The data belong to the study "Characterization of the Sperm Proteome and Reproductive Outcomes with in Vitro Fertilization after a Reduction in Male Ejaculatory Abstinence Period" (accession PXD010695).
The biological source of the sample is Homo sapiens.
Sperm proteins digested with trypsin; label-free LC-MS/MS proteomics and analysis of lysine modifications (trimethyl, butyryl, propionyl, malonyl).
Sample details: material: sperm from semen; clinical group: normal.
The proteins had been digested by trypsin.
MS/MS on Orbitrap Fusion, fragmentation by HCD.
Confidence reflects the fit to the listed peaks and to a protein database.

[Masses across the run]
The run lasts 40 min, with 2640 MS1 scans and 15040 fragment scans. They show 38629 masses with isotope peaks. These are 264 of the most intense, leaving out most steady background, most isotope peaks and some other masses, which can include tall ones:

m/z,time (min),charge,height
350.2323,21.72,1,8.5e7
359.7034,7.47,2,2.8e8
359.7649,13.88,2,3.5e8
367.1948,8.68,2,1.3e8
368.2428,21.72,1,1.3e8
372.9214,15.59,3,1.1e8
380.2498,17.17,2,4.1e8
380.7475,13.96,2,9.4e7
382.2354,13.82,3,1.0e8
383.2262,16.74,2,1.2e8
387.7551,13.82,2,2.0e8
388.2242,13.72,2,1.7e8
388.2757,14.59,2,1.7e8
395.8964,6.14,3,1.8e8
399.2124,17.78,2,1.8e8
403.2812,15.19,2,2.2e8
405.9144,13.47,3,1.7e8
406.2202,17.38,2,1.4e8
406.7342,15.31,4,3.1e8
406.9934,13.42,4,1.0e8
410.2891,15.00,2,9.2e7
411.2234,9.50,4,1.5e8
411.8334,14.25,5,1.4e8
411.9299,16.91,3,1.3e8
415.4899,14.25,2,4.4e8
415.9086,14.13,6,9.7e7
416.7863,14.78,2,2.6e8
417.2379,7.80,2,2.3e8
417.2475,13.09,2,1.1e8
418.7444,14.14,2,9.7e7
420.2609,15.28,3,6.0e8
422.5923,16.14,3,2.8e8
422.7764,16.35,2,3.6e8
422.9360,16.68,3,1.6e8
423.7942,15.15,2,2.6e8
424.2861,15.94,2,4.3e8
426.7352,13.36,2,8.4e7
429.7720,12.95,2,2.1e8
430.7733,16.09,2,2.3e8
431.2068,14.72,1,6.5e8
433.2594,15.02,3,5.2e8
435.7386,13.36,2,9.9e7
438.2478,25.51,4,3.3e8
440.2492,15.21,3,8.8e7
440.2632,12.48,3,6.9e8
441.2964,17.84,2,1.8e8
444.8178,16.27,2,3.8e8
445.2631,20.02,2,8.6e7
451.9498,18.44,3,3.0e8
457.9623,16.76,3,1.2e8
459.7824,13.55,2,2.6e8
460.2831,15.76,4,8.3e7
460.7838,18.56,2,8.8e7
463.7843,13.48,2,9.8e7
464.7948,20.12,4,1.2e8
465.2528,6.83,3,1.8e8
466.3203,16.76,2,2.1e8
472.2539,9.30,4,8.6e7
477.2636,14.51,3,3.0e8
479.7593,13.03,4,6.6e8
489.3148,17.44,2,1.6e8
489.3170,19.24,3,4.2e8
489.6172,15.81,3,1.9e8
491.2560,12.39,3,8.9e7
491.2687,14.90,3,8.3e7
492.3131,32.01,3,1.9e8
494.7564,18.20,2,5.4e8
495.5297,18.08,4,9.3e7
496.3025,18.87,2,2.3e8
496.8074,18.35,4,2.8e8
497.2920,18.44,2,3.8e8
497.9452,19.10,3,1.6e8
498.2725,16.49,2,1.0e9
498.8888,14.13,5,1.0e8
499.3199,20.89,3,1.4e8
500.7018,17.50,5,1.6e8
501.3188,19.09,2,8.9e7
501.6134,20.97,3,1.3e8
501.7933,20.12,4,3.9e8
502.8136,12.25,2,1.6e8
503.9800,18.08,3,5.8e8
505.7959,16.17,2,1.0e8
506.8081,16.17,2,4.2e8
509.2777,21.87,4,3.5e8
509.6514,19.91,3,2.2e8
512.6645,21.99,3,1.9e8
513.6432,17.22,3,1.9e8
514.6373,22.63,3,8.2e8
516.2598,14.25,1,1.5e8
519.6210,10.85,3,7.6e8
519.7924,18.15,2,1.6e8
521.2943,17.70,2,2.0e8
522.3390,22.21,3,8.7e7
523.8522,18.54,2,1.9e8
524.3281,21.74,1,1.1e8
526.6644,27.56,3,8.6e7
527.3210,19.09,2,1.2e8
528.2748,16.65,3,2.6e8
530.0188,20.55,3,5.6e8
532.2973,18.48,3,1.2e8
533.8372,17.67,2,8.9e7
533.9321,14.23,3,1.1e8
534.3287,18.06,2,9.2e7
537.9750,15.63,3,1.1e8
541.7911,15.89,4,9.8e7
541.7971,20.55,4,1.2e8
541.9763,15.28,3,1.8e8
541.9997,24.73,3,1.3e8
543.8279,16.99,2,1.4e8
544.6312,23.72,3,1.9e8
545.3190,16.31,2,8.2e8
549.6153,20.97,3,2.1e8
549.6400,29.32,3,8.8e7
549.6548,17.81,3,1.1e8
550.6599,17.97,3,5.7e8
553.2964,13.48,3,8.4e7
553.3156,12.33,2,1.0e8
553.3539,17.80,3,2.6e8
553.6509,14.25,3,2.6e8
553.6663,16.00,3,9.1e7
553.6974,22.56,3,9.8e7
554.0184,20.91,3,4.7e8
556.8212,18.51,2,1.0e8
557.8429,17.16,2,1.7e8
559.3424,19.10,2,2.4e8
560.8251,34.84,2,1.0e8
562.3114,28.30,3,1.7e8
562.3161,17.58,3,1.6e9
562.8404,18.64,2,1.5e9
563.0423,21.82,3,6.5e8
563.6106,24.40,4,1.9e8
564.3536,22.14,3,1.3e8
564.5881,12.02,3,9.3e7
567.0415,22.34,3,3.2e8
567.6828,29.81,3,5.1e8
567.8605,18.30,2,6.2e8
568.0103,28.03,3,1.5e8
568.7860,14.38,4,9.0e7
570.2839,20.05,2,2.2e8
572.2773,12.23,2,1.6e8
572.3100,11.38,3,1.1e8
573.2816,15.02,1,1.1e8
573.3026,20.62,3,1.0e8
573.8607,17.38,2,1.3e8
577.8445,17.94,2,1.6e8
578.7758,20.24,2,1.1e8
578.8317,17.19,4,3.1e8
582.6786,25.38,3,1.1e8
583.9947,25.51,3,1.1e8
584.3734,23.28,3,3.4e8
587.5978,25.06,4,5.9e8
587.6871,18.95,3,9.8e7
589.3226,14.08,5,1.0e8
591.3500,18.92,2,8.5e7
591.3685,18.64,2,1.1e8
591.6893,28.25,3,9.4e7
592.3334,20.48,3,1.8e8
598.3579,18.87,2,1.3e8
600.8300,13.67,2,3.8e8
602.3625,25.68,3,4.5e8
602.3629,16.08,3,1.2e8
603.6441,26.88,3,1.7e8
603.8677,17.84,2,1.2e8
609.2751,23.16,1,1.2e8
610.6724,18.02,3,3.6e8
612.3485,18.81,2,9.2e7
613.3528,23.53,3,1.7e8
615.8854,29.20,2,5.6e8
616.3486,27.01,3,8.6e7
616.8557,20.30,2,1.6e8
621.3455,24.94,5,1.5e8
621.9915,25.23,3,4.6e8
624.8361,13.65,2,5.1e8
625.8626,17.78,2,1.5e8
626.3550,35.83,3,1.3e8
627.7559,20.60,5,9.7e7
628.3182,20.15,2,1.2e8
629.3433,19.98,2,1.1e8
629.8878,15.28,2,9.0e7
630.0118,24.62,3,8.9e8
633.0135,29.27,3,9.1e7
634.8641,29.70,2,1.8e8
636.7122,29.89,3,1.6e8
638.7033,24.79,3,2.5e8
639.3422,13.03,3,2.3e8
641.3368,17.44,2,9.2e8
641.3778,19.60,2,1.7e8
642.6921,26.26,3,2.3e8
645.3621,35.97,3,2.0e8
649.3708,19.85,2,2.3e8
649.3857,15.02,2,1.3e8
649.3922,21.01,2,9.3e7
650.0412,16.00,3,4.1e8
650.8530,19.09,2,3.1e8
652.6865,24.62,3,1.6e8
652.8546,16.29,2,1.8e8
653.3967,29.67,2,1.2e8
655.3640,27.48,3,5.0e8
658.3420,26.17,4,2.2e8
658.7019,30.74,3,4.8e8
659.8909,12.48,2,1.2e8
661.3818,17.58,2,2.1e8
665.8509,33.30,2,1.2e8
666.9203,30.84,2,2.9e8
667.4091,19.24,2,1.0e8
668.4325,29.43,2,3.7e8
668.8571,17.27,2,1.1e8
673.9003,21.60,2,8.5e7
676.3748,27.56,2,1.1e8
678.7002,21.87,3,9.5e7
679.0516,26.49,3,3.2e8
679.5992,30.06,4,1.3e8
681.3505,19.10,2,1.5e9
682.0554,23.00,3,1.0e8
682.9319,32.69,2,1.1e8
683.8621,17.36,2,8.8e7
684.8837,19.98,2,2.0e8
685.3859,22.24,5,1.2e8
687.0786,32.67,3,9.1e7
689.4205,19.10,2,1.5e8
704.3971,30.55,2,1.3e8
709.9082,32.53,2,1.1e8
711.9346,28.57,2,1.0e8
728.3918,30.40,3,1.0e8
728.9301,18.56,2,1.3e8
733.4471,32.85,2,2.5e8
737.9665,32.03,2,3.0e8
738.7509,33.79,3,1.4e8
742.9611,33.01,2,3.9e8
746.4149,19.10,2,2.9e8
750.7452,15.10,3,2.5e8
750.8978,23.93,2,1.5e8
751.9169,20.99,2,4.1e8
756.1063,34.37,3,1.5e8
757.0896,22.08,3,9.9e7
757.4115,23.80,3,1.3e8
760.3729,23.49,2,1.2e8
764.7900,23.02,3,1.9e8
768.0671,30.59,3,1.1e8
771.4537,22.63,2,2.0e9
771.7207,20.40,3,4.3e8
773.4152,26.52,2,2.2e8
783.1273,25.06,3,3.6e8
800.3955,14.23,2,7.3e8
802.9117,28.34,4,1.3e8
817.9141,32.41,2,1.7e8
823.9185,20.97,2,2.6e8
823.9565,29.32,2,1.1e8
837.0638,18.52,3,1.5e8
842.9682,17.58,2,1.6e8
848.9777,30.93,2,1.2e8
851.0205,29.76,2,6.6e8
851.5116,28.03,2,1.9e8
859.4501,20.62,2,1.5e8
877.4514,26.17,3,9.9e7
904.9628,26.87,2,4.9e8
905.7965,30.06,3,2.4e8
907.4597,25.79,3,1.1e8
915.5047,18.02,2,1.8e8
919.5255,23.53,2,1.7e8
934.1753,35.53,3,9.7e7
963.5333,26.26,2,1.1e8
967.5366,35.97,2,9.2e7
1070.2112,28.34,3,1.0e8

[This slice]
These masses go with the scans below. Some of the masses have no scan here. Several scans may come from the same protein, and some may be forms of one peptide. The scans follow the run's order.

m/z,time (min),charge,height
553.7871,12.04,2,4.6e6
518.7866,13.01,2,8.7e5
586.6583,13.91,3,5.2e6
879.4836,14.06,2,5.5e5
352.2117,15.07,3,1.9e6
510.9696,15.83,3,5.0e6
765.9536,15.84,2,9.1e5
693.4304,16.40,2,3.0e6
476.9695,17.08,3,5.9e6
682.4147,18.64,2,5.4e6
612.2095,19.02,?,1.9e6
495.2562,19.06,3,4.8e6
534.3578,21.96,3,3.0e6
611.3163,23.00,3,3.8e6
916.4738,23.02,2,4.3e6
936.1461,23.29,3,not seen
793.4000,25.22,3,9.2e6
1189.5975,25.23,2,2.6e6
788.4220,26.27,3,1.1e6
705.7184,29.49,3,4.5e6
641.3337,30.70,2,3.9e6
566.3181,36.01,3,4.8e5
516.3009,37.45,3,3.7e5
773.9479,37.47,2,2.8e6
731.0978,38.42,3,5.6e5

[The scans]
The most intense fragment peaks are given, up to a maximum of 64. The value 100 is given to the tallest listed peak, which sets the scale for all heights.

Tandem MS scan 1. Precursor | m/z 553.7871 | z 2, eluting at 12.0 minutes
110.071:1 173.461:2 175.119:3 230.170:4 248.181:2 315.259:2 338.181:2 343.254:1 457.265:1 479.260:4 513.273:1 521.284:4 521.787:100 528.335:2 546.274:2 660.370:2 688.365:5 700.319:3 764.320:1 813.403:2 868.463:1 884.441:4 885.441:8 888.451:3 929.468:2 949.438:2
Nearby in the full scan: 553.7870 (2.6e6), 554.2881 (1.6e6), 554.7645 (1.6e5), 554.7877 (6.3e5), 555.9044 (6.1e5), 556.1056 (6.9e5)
Best hit: (+229.16)-IGQC(+57.02)PM(+15.99)R
Confidence in the match: probable, 90%
Lower-ranked matches: nothing close
Marked peaks: 175.119 = y1, 230.170 = whole tag, 315.259 = a1, 343.254 = b1, 521.787 = p-CH4SO 2+, 528.335 = b3, 660.370 = a4, 688.365 = b4, 700.319 = y6-CH4SO, 764.320 = y6

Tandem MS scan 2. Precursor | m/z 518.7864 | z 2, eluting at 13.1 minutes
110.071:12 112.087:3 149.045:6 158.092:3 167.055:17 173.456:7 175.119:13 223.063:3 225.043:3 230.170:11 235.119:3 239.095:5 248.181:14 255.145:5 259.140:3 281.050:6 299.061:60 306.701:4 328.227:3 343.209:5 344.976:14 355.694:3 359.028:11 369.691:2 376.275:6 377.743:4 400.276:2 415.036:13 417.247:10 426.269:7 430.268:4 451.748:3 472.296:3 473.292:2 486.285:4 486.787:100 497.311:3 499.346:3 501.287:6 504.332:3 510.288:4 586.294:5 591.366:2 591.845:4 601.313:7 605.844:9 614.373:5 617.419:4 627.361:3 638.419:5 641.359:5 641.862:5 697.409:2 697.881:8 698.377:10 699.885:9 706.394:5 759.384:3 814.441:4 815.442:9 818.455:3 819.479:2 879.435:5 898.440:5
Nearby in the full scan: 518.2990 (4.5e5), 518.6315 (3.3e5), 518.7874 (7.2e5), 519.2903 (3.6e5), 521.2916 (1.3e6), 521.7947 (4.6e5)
Best hit: (+229.16)-AAELM(+15.99)TR
Confidence in the match: probable, 90%
Lower-ranked matches: nothing close
Marked peaks: 112.087 = imm(R-NH3), 158.092 = y1-NH3, 175.119 = y1, 230.170 = whole tag, 259.140 = y2-NH3, 473.292 = a3, 486.787 = p-CH4SO 2+, 501.287 = b3, 614.373 = b4, 697.409 = b5-CH4SO

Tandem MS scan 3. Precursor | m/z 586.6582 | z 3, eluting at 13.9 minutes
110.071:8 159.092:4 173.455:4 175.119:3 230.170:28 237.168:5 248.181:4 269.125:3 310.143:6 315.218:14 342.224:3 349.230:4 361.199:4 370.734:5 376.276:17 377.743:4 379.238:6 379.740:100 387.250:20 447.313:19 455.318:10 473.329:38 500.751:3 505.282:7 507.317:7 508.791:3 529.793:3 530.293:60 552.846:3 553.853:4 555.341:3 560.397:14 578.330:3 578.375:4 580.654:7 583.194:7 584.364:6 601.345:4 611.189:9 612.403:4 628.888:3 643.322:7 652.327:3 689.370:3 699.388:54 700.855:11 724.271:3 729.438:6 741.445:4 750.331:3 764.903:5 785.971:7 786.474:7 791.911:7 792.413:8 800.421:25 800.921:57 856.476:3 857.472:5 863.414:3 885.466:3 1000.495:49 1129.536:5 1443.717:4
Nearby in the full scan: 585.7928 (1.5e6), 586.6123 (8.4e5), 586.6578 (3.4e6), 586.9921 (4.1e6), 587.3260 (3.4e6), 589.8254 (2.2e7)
Best hit: unassigned

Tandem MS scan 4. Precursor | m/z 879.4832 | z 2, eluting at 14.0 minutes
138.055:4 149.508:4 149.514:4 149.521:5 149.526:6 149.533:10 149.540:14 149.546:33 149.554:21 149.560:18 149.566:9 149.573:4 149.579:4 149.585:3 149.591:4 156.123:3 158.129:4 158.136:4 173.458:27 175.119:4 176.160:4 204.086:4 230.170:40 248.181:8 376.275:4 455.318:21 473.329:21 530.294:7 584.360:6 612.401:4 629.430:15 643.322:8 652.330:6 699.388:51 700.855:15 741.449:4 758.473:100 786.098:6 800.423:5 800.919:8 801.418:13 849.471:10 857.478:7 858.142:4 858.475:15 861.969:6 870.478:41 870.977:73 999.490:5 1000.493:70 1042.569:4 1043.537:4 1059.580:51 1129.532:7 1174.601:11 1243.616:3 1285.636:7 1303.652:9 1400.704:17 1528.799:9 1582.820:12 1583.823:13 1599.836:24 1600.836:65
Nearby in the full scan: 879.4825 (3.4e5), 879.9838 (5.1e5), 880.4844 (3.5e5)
Best hit: K(+229.16)PEDWDERPK(+229.16)
Confidence in the match: probable, 90%
Lower-ranked matches: (+229.16)-KPEDWDERPK(+229.16) - unlikely, 5%
The doubt is over which residue is modified.
Marked peaks (first sequence): 230.170 = whole tag, 376.275 = y1, 455.318 = b2, 473.329 = y2, 530.294 = y6 2+, 584.360 = b3, 612.401 = y3-NH3, 629.430 = y3, 643.322 = b8 2+, 652.330 = y8 2+, 699.388 = b4, 700.855 = y9 2+, 741.449 = y4-NH3, 758.473 = y4, 870.478 = p-H2O 2+, 870.977 = p-NH3 2+, 1000.493 = b6, 1059.580 = y6, 1129.532 = b7, 1174.601 = y7, 1285.636 = b8, 1303.652 = y8, 1400.704 = y9

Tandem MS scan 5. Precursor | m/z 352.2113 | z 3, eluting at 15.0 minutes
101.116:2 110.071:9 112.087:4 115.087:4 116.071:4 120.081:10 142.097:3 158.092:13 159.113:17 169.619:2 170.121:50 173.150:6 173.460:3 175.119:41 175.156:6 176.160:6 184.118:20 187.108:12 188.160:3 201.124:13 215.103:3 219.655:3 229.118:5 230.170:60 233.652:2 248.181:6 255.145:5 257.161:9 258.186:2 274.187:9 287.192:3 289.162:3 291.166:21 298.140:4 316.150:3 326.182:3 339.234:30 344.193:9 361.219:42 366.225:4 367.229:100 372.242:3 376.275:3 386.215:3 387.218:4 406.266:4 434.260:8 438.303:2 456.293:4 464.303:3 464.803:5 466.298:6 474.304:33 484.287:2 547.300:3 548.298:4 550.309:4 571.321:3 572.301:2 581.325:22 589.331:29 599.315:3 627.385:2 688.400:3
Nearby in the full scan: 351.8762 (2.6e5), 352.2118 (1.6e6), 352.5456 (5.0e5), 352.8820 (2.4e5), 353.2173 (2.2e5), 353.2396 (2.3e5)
Best hit: (+229.16)-HVDISVR
Confidence in the match: confident, 99%
Lower-ranked matches: nothing close
Marked peaks: 110.071 = imm(H), 112.087 = imm(R-NH3), 158.092 = y1-NH3, 159.113 = SV-CO internal, 175.119 = y1, 184.118 = b1 2+, 187.108 = SV internal, 201.124 = IS internal, 215.103 = VD internal, 229.118 = DI internal, 230.170 = whole tag, 233.652 = b2 2+, 257.161 = y2-NH3, 274.187 = y2, 291.166 = b3 2+, 298.140 = DIS-H2O internal, 316.150 = DIS internal, 339.234 = a1, 344.193 = y3-NH3, 361.219 = y3, 367.229 = b1, 438.303 = a2, 456.293 = y4-H2O, 466.298 = b2, 474.304 = y4, 571.321 = y5-H2O, 572.301 = y5-NH3, 581.325 = b3, 589.331 = y5, 688.400 = y6

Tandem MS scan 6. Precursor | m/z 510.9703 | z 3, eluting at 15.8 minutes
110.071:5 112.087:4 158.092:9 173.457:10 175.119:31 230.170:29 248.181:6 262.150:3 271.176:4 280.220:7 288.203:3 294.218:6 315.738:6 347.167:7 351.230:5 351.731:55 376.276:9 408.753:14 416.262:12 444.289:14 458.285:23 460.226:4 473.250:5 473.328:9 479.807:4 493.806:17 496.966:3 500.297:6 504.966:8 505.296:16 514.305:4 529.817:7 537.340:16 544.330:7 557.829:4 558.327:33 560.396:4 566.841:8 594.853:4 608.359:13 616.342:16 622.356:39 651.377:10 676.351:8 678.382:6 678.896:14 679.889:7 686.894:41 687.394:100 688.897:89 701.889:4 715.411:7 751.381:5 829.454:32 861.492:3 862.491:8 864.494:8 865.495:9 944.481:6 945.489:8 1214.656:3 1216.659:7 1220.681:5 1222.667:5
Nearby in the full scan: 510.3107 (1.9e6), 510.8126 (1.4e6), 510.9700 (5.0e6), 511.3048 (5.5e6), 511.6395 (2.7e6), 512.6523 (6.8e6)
Best hit: (+229.16)-K(+229.16)DNVAEQLR
Confidence in the match: confident, 99%
Lower-ranked matches: nothing close
Marked peaks: 112.087 = imm(R-NH3), 158.092 = y1-NH3, 175.119 = y1, 230.170 = whole tag, 271.176 = y2-NH3, 288.203 = y2, 294.218 = b1 2+, 351.731 = b2 2+, 408.753 = b3 2+, 416.262 = y3, 458.285 = b4 2+, 493.806 = b5 2+, 504.966 = p-H2O 3+, 505.296 = p-NH3 3+, 558.327 = b6 2+, 616.342 = y5, 622.356 = b7 2+, 678.896 = b8 2+, 715.411 = y6, 829.454 = y7, 944.481 = y8

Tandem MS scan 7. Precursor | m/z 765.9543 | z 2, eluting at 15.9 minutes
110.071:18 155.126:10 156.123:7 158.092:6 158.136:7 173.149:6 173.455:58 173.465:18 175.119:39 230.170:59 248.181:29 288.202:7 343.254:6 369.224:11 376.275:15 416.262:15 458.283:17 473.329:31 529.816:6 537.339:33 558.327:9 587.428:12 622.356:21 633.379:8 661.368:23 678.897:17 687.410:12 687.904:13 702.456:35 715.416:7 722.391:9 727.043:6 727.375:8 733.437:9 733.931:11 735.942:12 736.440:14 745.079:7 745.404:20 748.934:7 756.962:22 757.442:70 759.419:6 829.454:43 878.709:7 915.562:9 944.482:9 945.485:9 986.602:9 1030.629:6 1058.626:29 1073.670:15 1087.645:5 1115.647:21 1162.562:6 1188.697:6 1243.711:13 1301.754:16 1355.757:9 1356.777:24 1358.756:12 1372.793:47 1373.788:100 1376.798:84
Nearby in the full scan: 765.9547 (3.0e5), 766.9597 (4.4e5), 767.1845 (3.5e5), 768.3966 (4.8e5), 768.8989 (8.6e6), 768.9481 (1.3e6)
The same neutral mass as scan 6, at another charge and at about the same time. Recurring here: that scan's b7 2+, b8 2+, y1, y2, y3, y6, y7 and y8.
Best hit: (+229.16)-K(+229.16)DNVAEQLR
Confidence in the match: confident, 99%
Lower-ranked matches: nothing close
Marked peaks: 158.092 = y1-NH3, 175.119 = y1, 230.170 = whole tag, 288.202 = y2, 416.262 = y3, 458.283 = b4 2+, 558.327 = b6 2+, 587.428 = b1, 622.356 = b7 2+, 678.897 = b8 2+, 702.456 = b2, 715.416 = y6, 757.442 = p-NH3 2+, 829.454 = y7, 915.562 = b4, 944.482 = y8, 945.485 = y8 isotope, 986.602 = b5, 1087.645 = a6, 1115.647 = b6, 1243.711 = b7, 1356.777 = b8

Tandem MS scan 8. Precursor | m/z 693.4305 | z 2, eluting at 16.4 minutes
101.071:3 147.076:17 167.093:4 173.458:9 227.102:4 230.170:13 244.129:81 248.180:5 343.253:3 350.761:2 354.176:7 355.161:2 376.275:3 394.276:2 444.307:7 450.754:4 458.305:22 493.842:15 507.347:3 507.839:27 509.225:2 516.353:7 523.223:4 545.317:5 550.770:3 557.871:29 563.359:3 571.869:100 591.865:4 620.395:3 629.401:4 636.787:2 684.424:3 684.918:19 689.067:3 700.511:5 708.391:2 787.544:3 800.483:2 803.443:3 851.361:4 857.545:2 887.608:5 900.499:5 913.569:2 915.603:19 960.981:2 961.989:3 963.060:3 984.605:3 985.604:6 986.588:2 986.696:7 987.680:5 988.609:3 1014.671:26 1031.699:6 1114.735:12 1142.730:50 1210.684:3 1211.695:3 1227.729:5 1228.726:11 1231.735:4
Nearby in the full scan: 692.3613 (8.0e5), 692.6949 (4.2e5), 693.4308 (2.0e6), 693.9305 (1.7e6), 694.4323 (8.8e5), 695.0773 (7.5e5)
Best hit: (+229.16)-LK(+229.16)SQVQPQ
Confidence in the match: confident, 99%
Lower-ranked matches: nothing close
Marked peaks: 101.071 = imm(Q), 147.076 = y1, 227.102 = y2-NH3, 230.170 = whole tag, 244.129 = y2, 343.253 = b1, 354.176 = y3-H2O, 355.161 = y3-NH3, 458.305 = b4 2+, 507.839 = b5 2+, 563.359 = b6-NH3 2+, 571.869 = b6 2+, 620.395 = b7 2+, 684.424 = p-H2O 2+, 684.918 = p-NH3 2+, 700.511 = b2, 787.544 = b3, 887.608 = a4, 915.603 = b4, 1014.671 = b5, 1114.735 = a6, 1142.730 = b6

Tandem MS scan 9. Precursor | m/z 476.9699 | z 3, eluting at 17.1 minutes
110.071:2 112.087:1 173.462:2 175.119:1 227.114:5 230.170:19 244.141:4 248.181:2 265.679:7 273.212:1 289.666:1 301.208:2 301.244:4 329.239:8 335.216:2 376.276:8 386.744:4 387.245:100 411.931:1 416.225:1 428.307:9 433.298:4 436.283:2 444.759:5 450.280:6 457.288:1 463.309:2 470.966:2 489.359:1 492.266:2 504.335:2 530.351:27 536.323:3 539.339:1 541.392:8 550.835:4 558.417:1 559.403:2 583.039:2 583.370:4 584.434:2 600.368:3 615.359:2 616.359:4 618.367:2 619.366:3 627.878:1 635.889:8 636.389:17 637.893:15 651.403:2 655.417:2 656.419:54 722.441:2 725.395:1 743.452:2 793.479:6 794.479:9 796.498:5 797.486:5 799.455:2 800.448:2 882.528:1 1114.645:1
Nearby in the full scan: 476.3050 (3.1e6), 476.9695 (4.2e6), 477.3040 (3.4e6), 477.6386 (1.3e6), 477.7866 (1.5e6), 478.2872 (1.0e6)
Best hit: (+229.16)-VVLN(+0.98)SRPGK(+229.16)
Confidence in the match: confident, 99%
Lower-ranked matches: nothing close
Marked peaks: 112.087 = imm(R-NH3), 230.170 = whole tag, 244.141 = SR internal, 265.679 = y3 2+, 301.244 = a1, 329.239 = b1, 335.216 = y4-NH3 2+, 376.276 = y1, 387.245 = y5 2+, 428.307 = b2, 433.298 = y2, 444.759 = y6 2+, 450.280 = b6 2+, 470.966 = p-H2O 3+, 530.351 = y3, 541.392 = b3, 550.835 = y8 2+, 656.419 = b4, 743.452 = b5, 882.528 = b6-NH3

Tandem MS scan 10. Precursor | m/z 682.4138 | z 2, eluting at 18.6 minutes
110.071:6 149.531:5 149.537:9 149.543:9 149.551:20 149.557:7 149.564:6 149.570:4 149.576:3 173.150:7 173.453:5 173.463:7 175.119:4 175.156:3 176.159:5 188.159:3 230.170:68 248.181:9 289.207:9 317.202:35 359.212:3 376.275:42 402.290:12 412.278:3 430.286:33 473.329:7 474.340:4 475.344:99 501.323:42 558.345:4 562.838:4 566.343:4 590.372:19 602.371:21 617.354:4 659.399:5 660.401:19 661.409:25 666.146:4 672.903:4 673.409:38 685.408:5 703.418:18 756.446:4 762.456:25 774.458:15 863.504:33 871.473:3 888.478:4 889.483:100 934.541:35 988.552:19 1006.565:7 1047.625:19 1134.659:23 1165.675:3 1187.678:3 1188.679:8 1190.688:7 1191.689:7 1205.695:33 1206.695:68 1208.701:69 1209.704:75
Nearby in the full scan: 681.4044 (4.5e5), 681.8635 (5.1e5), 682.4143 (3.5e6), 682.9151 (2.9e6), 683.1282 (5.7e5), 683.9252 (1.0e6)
Best hit: (+229.16)-SLATTADVK(+229.16)
Confidence in the match: confident, 99%
Lower-ranked matches: nothing close
Marked peaks: 230.170 = whole tag, 289.207 = a1, 317.202 = b1, 376.275 = y1, 402.290 = a2, 412.278 = b2-H2O, 430.286 = b2, 473.329 = a3, 475.344 = y2, 501.323 = b3, 590.372 = y3, 602.371 = b4, 661.409 = y4, 673.409 = p-H2O 2+, 685.408 = b5-H2O, 703.418 = b5, 756.446 = b6-H2O, 762.456 = y5, 774.458 = b6, 863.504 = y6, 871.473 = b7-H2O, 889.483 = b7, 934.541 = y7, 988.552 = b8, 1047.625 = y8

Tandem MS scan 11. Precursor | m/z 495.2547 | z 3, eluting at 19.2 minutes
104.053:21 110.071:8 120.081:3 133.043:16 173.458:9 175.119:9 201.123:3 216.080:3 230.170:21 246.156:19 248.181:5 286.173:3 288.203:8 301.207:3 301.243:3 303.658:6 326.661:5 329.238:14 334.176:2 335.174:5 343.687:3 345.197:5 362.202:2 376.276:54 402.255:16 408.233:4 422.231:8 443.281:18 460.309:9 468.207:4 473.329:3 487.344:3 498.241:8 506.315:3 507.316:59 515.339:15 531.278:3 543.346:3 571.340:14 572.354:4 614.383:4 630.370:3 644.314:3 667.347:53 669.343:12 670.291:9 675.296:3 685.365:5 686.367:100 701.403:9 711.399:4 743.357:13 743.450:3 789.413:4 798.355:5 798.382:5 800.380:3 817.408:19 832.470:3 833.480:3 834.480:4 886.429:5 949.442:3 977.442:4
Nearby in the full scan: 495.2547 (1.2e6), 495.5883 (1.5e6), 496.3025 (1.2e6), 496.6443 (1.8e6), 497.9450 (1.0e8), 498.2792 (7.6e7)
Best hit: (+229.16)-VNQDMC(+57.02)MK(+229.16)
Confidence in the match: confident, 99%
Lower-ranked matches: nothing close
Marked peaks: 104.053 = imm(M), 133.043 = imm(C(cam)), 230.170 = whole tag, 301.243 = a1, 329.238 = b1, 334.176 = y3 2+, 376.276 = y1, 443.281 = b2, 507.316 = y2, 543.346 = a3, 571.340 = b3, 667.347 = y3, 669.343 = b4-NH3, 686.367 = b4, 789.413 = a5, 798.382 = y4, 800.380 = b5-NH3, 817.408 = b5, 949.442 = a6, 977.442 = b6

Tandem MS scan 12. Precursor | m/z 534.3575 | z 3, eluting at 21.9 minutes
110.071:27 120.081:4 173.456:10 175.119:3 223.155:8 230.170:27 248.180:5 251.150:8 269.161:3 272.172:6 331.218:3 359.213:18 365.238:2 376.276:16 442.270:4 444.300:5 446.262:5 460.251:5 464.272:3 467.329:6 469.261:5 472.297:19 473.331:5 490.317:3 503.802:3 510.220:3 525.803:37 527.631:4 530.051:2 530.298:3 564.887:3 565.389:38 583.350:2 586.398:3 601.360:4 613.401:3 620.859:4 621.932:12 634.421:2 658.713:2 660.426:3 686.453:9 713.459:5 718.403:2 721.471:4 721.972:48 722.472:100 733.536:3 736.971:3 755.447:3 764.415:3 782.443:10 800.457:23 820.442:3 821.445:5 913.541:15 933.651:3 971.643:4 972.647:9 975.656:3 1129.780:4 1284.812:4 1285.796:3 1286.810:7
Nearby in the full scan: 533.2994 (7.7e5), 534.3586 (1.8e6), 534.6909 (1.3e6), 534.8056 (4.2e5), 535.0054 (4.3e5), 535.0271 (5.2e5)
Best hit: (+229.16)-EIPVSIK(+229.16)K(+229.16)
Confidence in the match: confident, 99%
Lower-ranked matches: nothing close
Marked peaks: 230.170 = whole tag, 331.218 = a1, 359.213 = b1, 376.276 = y1, 444.300 = a2, 467.329 = y4 2+, 472.297 = b2, 565.389 = y6 2+, 613.401 = b7 2+, 621.932 = y7 2+, 733.536 = y2, 755.447 = b5, 933.651 = y4, 1129.780 = y6

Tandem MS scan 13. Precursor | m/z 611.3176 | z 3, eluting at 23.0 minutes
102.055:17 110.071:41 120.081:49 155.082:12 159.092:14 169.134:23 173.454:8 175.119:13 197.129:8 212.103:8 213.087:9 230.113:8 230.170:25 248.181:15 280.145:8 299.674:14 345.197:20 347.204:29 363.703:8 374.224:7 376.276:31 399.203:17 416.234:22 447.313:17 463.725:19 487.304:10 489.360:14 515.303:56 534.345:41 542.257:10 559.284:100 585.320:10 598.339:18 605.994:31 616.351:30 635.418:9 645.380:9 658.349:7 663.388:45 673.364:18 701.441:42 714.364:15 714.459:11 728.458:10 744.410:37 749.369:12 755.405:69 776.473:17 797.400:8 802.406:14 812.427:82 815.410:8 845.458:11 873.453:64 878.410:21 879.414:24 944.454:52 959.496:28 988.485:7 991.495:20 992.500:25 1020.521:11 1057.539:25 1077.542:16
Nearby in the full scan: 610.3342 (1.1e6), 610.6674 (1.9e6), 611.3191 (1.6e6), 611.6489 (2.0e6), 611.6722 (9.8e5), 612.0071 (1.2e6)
Best hit: (+229.16)-N(+0.98)AVTQEFGPVPDTAR
Confidence in the match: confident, 99%
Lower-ranked matches: nothing close
Marked peaks: 102.055 = imm(E), 120.081 = imm(F), 155.082 = GP internal, 169.134 = PV-CO internal, 175.119 = y1, 197.129 = PV internal, 212.103 = TQ-H2O internal, 213.087 = PD internal, 230.113 = TQ internal, 230.170 = whole tag, 280.145 = y5 2+, 345.197 = b1, 347.204 = y3, 399.203 = b2-NH3, 416.234 = b2, 487.304 = a3, 515.303 = b3, 542.257 = y5-NH3, 559.284 = y5, 598.339 = b4-H2O, 616.351 = b4, 658.349 = y6, 744.410 = b5, 755.405 = y7, 812.427 = y8, 845.458 = a6, 873.453 = b6, 959.496 = y9, 1020.521 = b7, 1077.542 = b8

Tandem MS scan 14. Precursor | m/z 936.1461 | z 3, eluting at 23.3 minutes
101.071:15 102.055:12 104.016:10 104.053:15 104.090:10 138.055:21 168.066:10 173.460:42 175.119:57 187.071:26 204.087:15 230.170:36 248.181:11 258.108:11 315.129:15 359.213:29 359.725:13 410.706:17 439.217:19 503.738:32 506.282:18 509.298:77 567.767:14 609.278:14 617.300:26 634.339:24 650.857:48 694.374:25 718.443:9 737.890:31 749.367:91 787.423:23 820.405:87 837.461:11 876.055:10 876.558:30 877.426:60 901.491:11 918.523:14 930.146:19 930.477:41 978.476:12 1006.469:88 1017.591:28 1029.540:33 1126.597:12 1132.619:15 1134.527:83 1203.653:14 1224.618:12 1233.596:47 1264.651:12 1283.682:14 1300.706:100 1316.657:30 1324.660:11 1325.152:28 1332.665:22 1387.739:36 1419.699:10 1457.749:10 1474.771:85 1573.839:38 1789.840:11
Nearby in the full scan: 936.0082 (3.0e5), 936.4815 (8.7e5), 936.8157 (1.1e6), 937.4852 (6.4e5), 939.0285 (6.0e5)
Best hit: (+229.16)-EFQDAGEQVVSSPADVAEK(+229.16)ADR
Confidence in the match: confident, 99%
Lower-ranked matches: nothing close
Marked peaks: 101.071 = imm(Q), 102.055 = imm(E), 175.119 = y1, 187.071 = DA internal, 230.170 = whole tag, 258.108 = EQ internal, 315.129 = QDA internal, 359.213 = b1, 359.725 = y4 2+, 506.282 = b2, 509.298 = y7 2+, 634.339 = b3, 650.857 = y10 2+, 694.374 = y11 2+, 718.443 = y4, 737.890 = y12 2+, 749.367 = b4, 787.423 = y13 2+, 820.405 = b5, 877.426 = b6, 901.491 = y6-NH3, 918.523 = y6, 930.146 = p-H2O 3+, 930.477 = p-NH3 3+, 978.476 = a7, 1006.469 = b7, 1017.591 = y7, 1029.540 = y18 2+, 1132.619 = y8, 1134.527 = b8, 1203.653 = y9, 1224.618 = y21 2+, 1233.596 = b9, 1283.682 = y10-NH3, 1300.706 = y10, 1316.657 = b21 2+, 1332.665 = b10, 1387.739 = y11, 1419.699 = b11, 1457.749 = y12-NH3, 1474.771 = y12, 1573.839 = y13, 1789.840 = b15

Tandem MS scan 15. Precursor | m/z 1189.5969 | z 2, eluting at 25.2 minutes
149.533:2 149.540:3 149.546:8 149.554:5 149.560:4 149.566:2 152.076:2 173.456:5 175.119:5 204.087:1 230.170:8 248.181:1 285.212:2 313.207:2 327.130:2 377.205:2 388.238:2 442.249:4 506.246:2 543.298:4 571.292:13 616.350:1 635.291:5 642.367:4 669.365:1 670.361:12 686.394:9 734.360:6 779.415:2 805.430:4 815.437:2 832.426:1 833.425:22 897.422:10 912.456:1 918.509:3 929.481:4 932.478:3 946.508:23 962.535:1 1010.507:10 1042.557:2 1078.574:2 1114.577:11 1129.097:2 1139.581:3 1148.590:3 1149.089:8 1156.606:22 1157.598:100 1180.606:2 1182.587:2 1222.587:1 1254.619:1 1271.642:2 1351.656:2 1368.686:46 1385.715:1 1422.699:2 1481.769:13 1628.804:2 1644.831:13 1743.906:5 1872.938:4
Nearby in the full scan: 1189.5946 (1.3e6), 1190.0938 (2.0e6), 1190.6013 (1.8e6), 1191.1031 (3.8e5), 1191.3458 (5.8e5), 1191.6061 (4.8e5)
Best hit: (+229.16)-M(+15.99)EEVYLPDNINEGQVQVR
Confidence in the match: confident, 99%
Lower-ranked matches: nothing close
Marked peaks: 175.119 = y1, 230.170 = whole tag, 327.130 = PDN internal, 377.205 = b1, 442.249 = b2-CH4SO, 506.246 = b2, 571.292 = b3-CH4SO, 635.291 = b3, 669.365 = y6-NH3, 670.361 = b4-CH4SO, 686.394 = y6, 734.360 = b4, 815.437 = y7, 833.425 = b5-CH4SO, 897.422 = b5, 912.456 = y8-NH3, 929.481 = y8, 946.508 = b6-CH4SO, 1010.507 = b6, 1042.557 = y9, 1139.581 = y10-NH3, 1156.606 = y10, 1157.598 = p-CH4SO 2+, 1222.587 = b8, 1271.642 = y11, 1351.656 = y12-NH3, 1368.686 = y12, 1385.715 = b10-CH4SO, 1481.769 = y13, 1628.804 = b12-CH4SO, 1644.831 = y14, 1743.906 = y15, 1872.938 = y16

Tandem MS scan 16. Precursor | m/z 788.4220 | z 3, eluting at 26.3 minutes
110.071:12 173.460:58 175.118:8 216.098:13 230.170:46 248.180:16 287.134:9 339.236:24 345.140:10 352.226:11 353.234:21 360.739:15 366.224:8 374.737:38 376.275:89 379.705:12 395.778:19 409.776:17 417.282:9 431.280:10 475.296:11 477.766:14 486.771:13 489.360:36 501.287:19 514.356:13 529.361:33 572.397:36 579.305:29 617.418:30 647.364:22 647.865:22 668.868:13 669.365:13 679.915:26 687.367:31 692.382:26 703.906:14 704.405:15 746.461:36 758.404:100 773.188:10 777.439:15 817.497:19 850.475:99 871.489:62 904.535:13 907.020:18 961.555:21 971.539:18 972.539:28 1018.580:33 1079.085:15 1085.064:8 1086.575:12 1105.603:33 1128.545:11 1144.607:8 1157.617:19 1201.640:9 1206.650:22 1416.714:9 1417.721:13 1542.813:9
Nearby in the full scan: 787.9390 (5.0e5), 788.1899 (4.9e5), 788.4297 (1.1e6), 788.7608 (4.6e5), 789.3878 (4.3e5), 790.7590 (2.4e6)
Best hit: (+229.16)-EAAWAITNATSGGSAEQIK(+229.16)
Confidence in the match: confident, 99%
Lower-ranked matches: nothing close
Marked peaks: 216.098 = TN internal, 230.170 = whole tag, 287.134 = TNA internal, 345.140 = GSAE internal, 376.275 = y1, 489.360 = y2, 501.287 = b3, 617.418 = y3, 687.367 = b4, 746.461 = y4, 758.404 = b5, 817.497 = y5, 871.489 = b6, 904.535 = y6, 961.555 = y7, 972.539 = b7, 1018.580 = y8, 1086.575 = b8, 1105.603 = y9, 1157.617 = b9, 1206.650 = y10

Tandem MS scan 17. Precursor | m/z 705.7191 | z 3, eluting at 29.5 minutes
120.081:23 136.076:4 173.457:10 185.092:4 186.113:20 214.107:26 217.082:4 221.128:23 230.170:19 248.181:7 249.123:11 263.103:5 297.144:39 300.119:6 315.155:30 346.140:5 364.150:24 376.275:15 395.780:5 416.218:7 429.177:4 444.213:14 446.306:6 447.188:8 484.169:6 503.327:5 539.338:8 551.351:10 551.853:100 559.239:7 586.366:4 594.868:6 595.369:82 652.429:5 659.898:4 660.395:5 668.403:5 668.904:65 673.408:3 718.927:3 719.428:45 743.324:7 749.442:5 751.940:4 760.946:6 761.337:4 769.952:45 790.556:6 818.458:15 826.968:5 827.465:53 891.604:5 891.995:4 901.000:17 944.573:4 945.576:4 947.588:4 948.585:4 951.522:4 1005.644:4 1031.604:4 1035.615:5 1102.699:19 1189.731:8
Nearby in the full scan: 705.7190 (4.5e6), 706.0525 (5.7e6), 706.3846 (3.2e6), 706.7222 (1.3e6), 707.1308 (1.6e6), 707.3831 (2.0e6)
Best hit: unidentified

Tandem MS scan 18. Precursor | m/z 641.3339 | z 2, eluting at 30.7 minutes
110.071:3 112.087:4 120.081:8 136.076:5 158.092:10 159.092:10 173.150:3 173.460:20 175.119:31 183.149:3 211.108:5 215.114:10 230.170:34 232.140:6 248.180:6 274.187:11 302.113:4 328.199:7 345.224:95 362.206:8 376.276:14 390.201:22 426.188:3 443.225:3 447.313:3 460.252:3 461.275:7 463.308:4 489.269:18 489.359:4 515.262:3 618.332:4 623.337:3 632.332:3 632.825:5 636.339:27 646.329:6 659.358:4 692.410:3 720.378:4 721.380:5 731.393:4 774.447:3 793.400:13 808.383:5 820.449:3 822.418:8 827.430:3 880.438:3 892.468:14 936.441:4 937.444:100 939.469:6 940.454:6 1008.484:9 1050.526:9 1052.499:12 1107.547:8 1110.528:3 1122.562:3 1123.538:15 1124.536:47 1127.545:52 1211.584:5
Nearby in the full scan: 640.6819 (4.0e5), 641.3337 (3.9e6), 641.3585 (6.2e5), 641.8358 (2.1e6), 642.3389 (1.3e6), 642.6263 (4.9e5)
Best hit: (+229.16)-C(+57.02)VFWDLGR
Confidence in the match: confident, 99%
Lower-ranked matches: nothing close
Marked peaks: 112.087 = imm(R-NH3), 120.081 = imm(F), 158.092 = y1-NH3, 159.092 = imm(W), 175.119 = y1, 215.114 = y2-NH3, 230.170 = whole tag, 232.140 = y2, 302.113 = WD internal, 328.199 = y3-NH3, 345.224 = y3, 362.206 = a1, 390.201 = b1, 443.225 = y4-NH3, 460.252 = y4, 461.275 = a2, 489.269 = b2, 618.332 = b3-H2O, 632.332 = p-H2O 2+, 632.825 = p-NH3 2+, 636.339 = b3, 646.329 = y5, 793.400 = y6, 822.418 = b4, 892.468 = y7, 937.444 = b5, 1050.526 = b6, 1107.547 = b7

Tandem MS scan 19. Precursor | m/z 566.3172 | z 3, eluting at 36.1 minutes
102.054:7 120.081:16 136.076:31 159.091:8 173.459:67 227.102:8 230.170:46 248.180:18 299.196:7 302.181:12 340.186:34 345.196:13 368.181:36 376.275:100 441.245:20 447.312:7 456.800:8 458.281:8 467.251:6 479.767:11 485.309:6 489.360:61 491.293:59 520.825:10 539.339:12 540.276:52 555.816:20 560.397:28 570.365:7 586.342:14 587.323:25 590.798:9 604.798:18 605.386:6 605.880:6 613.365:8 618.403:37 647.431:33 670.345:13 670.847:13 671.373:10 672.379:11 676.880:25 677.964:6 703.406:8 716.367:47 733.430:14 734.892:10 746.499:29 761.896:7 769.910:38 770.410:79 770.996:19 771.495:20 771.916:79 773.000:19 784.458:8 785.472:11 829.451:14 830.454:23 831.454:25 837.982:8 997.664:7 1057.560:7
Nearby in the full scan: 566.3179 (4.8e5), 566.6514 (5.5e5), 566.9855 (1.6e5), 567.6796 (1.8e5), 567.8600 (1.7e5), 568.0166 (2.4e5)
Best hit: (+229.16)-DIEEIIDELK(+229.16), carrying a sodium ion in place of a proton (+21.982 Da) at an undetermined site
Confidence in the match: probable, 90%
Lower-ranked matches: nothing close
Marked peaks: 102.054 = imm(E), 230.170 = whole tag, 345.196 = b1, 376.275 = y1, 458.281 = b2, 489.360 = y2, 491.293 = y6 2+, 555.816 = y7 2+, 587.323 = b3, 618.403 = y3, 676.880 = y9 2+, 716.367 = b4, 829.451 = b5

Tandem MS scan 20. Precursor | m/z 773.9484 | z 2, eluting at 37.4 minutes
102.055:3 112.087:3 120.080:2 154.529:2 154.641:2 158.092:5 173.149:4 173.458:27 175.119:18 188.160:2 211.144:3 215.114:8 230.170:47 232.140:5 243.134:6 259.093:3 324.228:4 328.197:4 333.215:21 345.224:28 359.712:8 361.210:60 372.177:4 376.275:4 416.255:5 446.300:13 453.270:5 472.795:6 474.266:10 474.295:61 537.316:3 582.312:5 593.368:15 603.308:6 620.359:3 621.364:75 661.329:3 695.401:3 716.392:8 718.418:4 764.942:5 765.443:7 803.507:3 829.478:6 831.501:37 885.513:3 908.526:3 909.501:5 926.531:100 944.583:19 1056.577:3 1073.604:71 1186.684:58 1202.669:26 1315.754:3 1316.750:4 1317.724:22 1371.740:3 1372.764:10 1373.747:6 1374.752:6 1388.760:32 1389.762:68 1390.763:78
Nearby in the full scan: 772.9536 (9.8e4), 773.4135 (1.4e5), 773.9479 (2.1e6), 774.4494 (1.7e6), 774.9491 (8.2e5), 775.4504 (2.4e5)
Best hit: (+229.16)-MLFPLLEELGR
Confidence in the match: confident, 99%
Lower-ranked matches: nothing close
Marked peaks: 102.055 = imm(E), 112.087 = imm(R-NH3), 120.080 = imm(F), 158.092 = y1-NH3, 175.119 = y1, 211.144 = PL internal, 215.114 = y2-NH3, 230.170 = whole tag, 232.140 = y2, 243.134 = LE internal, 259.093 = EE internal, 324.228 = PLL internal, 328.197 = y3-NH3, 333.215 = a1, 345.224 = y3, 361.210 = b1, 372.177 = LEE internal, 446.300 = a2, 453.270 = PLLE internal, 474.266 = y4, 474.295 = b2, 582.312 = PLLEE internal, 593.368 = a3, 603.308 = y5, 621.364 = b3, 695.401 = PLLEEL internal, 716.392 = y6, 718.418 = b4, 764.942 = p-H2O 2+, 765.443 = p-H2O 2+ isotope, 803.507 = a5, 829.478 = y7, 831.501 = b5, 908.526 = y8-H2O, 909.501 = y8-NH3, 926.531 = y8, 944.583 = b6, 1056.577 = y9-NH3, 1073.604 = y9, 1186.684 = y10, 1202.669 = b8, 1315.754 = b9, 1316.750 = b9 isotope, 1372.764 = b10

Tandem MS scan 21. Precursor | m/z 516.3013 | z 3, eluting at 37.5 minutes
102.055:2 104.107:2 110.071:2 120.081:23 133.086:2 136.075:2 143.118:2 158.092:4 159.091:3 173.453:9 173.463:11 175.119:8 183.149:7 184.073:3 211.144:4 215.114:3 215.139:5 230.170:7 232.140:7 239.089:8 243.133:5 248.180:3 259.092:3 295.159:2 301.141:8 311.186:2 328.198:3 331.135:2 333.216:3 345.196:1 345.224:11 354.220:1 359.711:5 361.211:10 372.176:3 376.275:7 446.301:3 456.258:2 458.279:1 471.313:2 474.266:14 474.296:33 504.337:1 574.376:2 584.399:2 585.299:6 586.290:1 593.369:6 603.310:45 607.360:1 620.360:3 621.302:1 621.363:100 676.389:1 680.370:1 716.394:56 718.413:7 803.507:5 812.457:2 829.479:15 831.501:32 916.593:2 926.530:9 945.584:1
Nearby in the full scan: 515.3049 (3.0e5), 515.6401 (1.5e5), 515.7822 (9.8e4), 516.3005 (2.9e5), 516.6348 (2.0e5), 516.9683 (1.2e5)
The same neutral mass as scan 20, in a different charge state and at about the same time. Recurring here: that scan's y1, y2, y3, y4, y5, y6, y7 and y8.
Best hit: (+229.16)-MLFPLLEELGR
Confidence in the match: confident, 99%
Lower-ranked matches: nothing close
Marked peaks: 102.055 = imm(E), 120.081 = imm(F), 158.092 = y1-NH3, 175.119 = y1, 183.149 = PL-CO internal, 211.144 = PL internal, 215.114 = y2-NH3, 215.139 = LE-CO internal, 230.170 = whole tag, 232.140 = y2, 243.133 = LE internal, 259.092 = EE internal, 328.198 = y3-NH3, 333.216 = a1, 345.224 = y3, 361.211 = b1, 372.176 = LEE internal, 446.301 = a2, 456.258 = y4-H2O, 474.266 = y4, 474.296 = b2, 585.299 = y5-H2O, 593.369 = a3, 603.310 = y5, 621.363 = b3, 716.394 = y6, 718.413 = b4, 803.507 = a5, 812.457 = y7-NH3, 829.479 = y7, 831.501 = b5, 926.530 = y8

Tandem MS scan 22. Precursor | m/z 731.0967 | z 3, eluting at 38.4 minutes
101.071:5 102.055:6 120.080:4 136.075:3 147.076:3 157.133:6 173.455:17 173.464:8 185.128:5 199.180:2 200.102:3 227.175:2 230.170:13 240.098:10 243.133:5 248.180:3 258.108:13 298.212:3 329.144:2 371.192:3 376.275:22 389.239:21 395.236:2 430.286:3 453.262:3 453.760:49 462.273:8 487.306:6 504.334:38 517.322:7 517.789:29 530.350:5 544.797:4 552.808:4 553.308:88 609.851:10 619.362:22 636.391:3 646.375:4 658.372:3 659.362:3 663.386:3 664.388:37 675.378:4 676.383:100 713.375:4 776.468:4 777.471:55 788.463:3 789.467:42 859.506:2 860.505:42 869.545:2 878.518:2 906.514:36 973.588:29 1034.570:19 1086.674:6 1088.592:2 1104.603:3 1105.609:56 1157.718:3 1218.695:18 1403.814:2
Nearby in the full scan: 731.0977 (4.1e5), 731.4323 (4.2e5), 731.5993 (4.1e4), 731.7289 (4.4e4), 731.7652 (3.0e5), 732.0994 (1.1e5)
Best hit: (+229.16)-SLSFLEQAIIALGDQK(+229.16)
Confidence in the match: confident, 99%
Lower-ranked matches: nothing close
Marked peaks: 101.071 = imm(Q), 102.055 = imm(E), 120.080 = imm(F), 157.133 = AI-CO internal, 185.128 = AI internal, 199.180 = II-CO internal, 200.102 = QA internal, 227.175 = II internal, 230.170 = whole tag, 240.098 = EQ-H2O internal, 243.133 = LE internal, 258.108 = EQ internal, 298.212 = AII internal, 329.144 = EQA internal, 371.192 = LEQ internal, 376.275 = y1, 395.236 = y5 2+, 430.286 = b2, 504.334 = y2, 517.322 = b3, 619.362 = y3, 636.391 = a4, 646.375 = b4-H2O, 658.372 = y4-H2O, 659.362 = y4-NH3, 664.388 = b4, 676.383 = y4, 777.471 = b5, 789.467 = y5, 860.505 = y6, 878.518 = a6, 906.514 = b6, 973.588 = y7, 1034.570 = b7, 1086.674 = y8, 1088.592 = b8-NH3, 1105.609 = b8, 1157.718 = y9, 1218.695 = b9

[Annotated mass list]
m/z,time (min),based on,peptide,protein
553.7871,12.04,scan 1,(+229.16)-IGQC(+57.02)PM(+15.99)R,CRYL1
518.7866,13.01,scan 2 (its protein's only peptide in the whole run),(+229.16)-AAELM(+15.99)TR,AFDN (rests on one peptide)
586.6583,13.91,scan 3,unassigned,-
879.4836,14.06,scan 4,K(+229.16)PEDWDERPK(+229.16) (site uncertain),CANX
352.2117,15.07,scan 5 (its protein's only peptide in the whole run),(+229.16)-HVDISVR,STK31 (rests on one peptide)
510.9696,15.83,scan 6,(+229.16)-K(+229.16)DNVAEQLR,PTGR2
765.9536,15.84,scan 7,(+229.16)-K(+229.16)DNVAEQLR,PTGR2
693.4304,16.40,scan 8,(+229.16)-LK(+229.16)SQVQPQ,CRYL1
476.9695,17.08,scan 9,(+229.16)-VVLN(+0.98)SRPGK(+229.16),PTGR2
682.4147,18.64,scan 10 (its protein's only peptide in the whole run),(+229.16)-SLATTADVK(+229.16),LRGUK (rests on one peptide)
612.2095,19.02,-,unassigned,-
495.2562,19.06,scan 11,(+229.16)-VNQDMC(+57.02)MK(+229.16),CRYL1
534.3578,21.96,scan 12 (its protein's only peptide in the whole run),(+229.16)-EIPVSIK(+229.16)K(+229.16),SLK (rests on one peptide)
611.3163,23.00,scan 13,(+229.16)-N(+0.98)AVTQEFGPVPDTAR,ACO2
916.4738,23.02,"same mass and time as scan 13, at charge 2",(+229.16)-N(+0.98)AVTQEFGPVPDTAR,ACO2
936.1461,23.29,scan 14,(+229.16)-EFQDAGEQVVSSPADVAEK(+229.16)ADR,HIBADH
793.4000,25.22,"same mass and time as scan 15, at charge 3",(+229.16)-M(+15.99)EEVYLPDNINEGQVQVR,PTGR2
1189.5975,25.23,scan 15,(+229.16)-M(+15.99)EEVYLPDNINEGQVQVR,PTGR2
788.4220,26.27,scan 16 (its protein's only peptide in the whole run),(+229.16)-EAAWAITNATSGGSAEQIK(+229.16),KPNA1 (rests on one peptide)
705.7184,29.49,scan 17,unassigned,-
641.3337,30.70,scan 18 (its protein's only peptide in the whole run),(+229.16)-C(+57.02)VFWDLGR,ADGRG2 (rests on one peptide)
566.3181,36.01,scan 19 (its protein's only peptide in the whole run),"(+229.16)-DIEEIIDELK(+229.16), carrying a sodium ion in place of a proton (+21.982 Da) at an undetermined site",NDUFV2 (rests on one peptide)
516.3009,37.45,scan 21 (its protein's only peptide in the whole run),(+229.16)-MLFPLLEELGR,PDILT (rests on one peptide)
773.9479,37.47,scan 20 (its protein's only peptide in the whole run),(+229.16)-MLFPLLEELGR,PDILT (rests on one peptide)
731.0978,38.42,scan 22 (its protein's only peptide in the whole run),(+229.16)-SLSFLEQAIIALGDQK(+229.16),KIF9 (rests on one peptide)

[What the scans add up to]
- Scans 1, 8 and 11: 3 peptides of Lambda-crystallin homolog (CRYL1, Q9Y2S2). These scans cover residues 179-185, 280-287 and 312-319 of its 319 residues.
- Scans 6, 7, 9 and 15: 3 peptides of Prostaglandin reductase 2 (PTGR2, Q8N8N7). These scans cover residues 6-14, 25-42 and 210-218 of its 351 residues.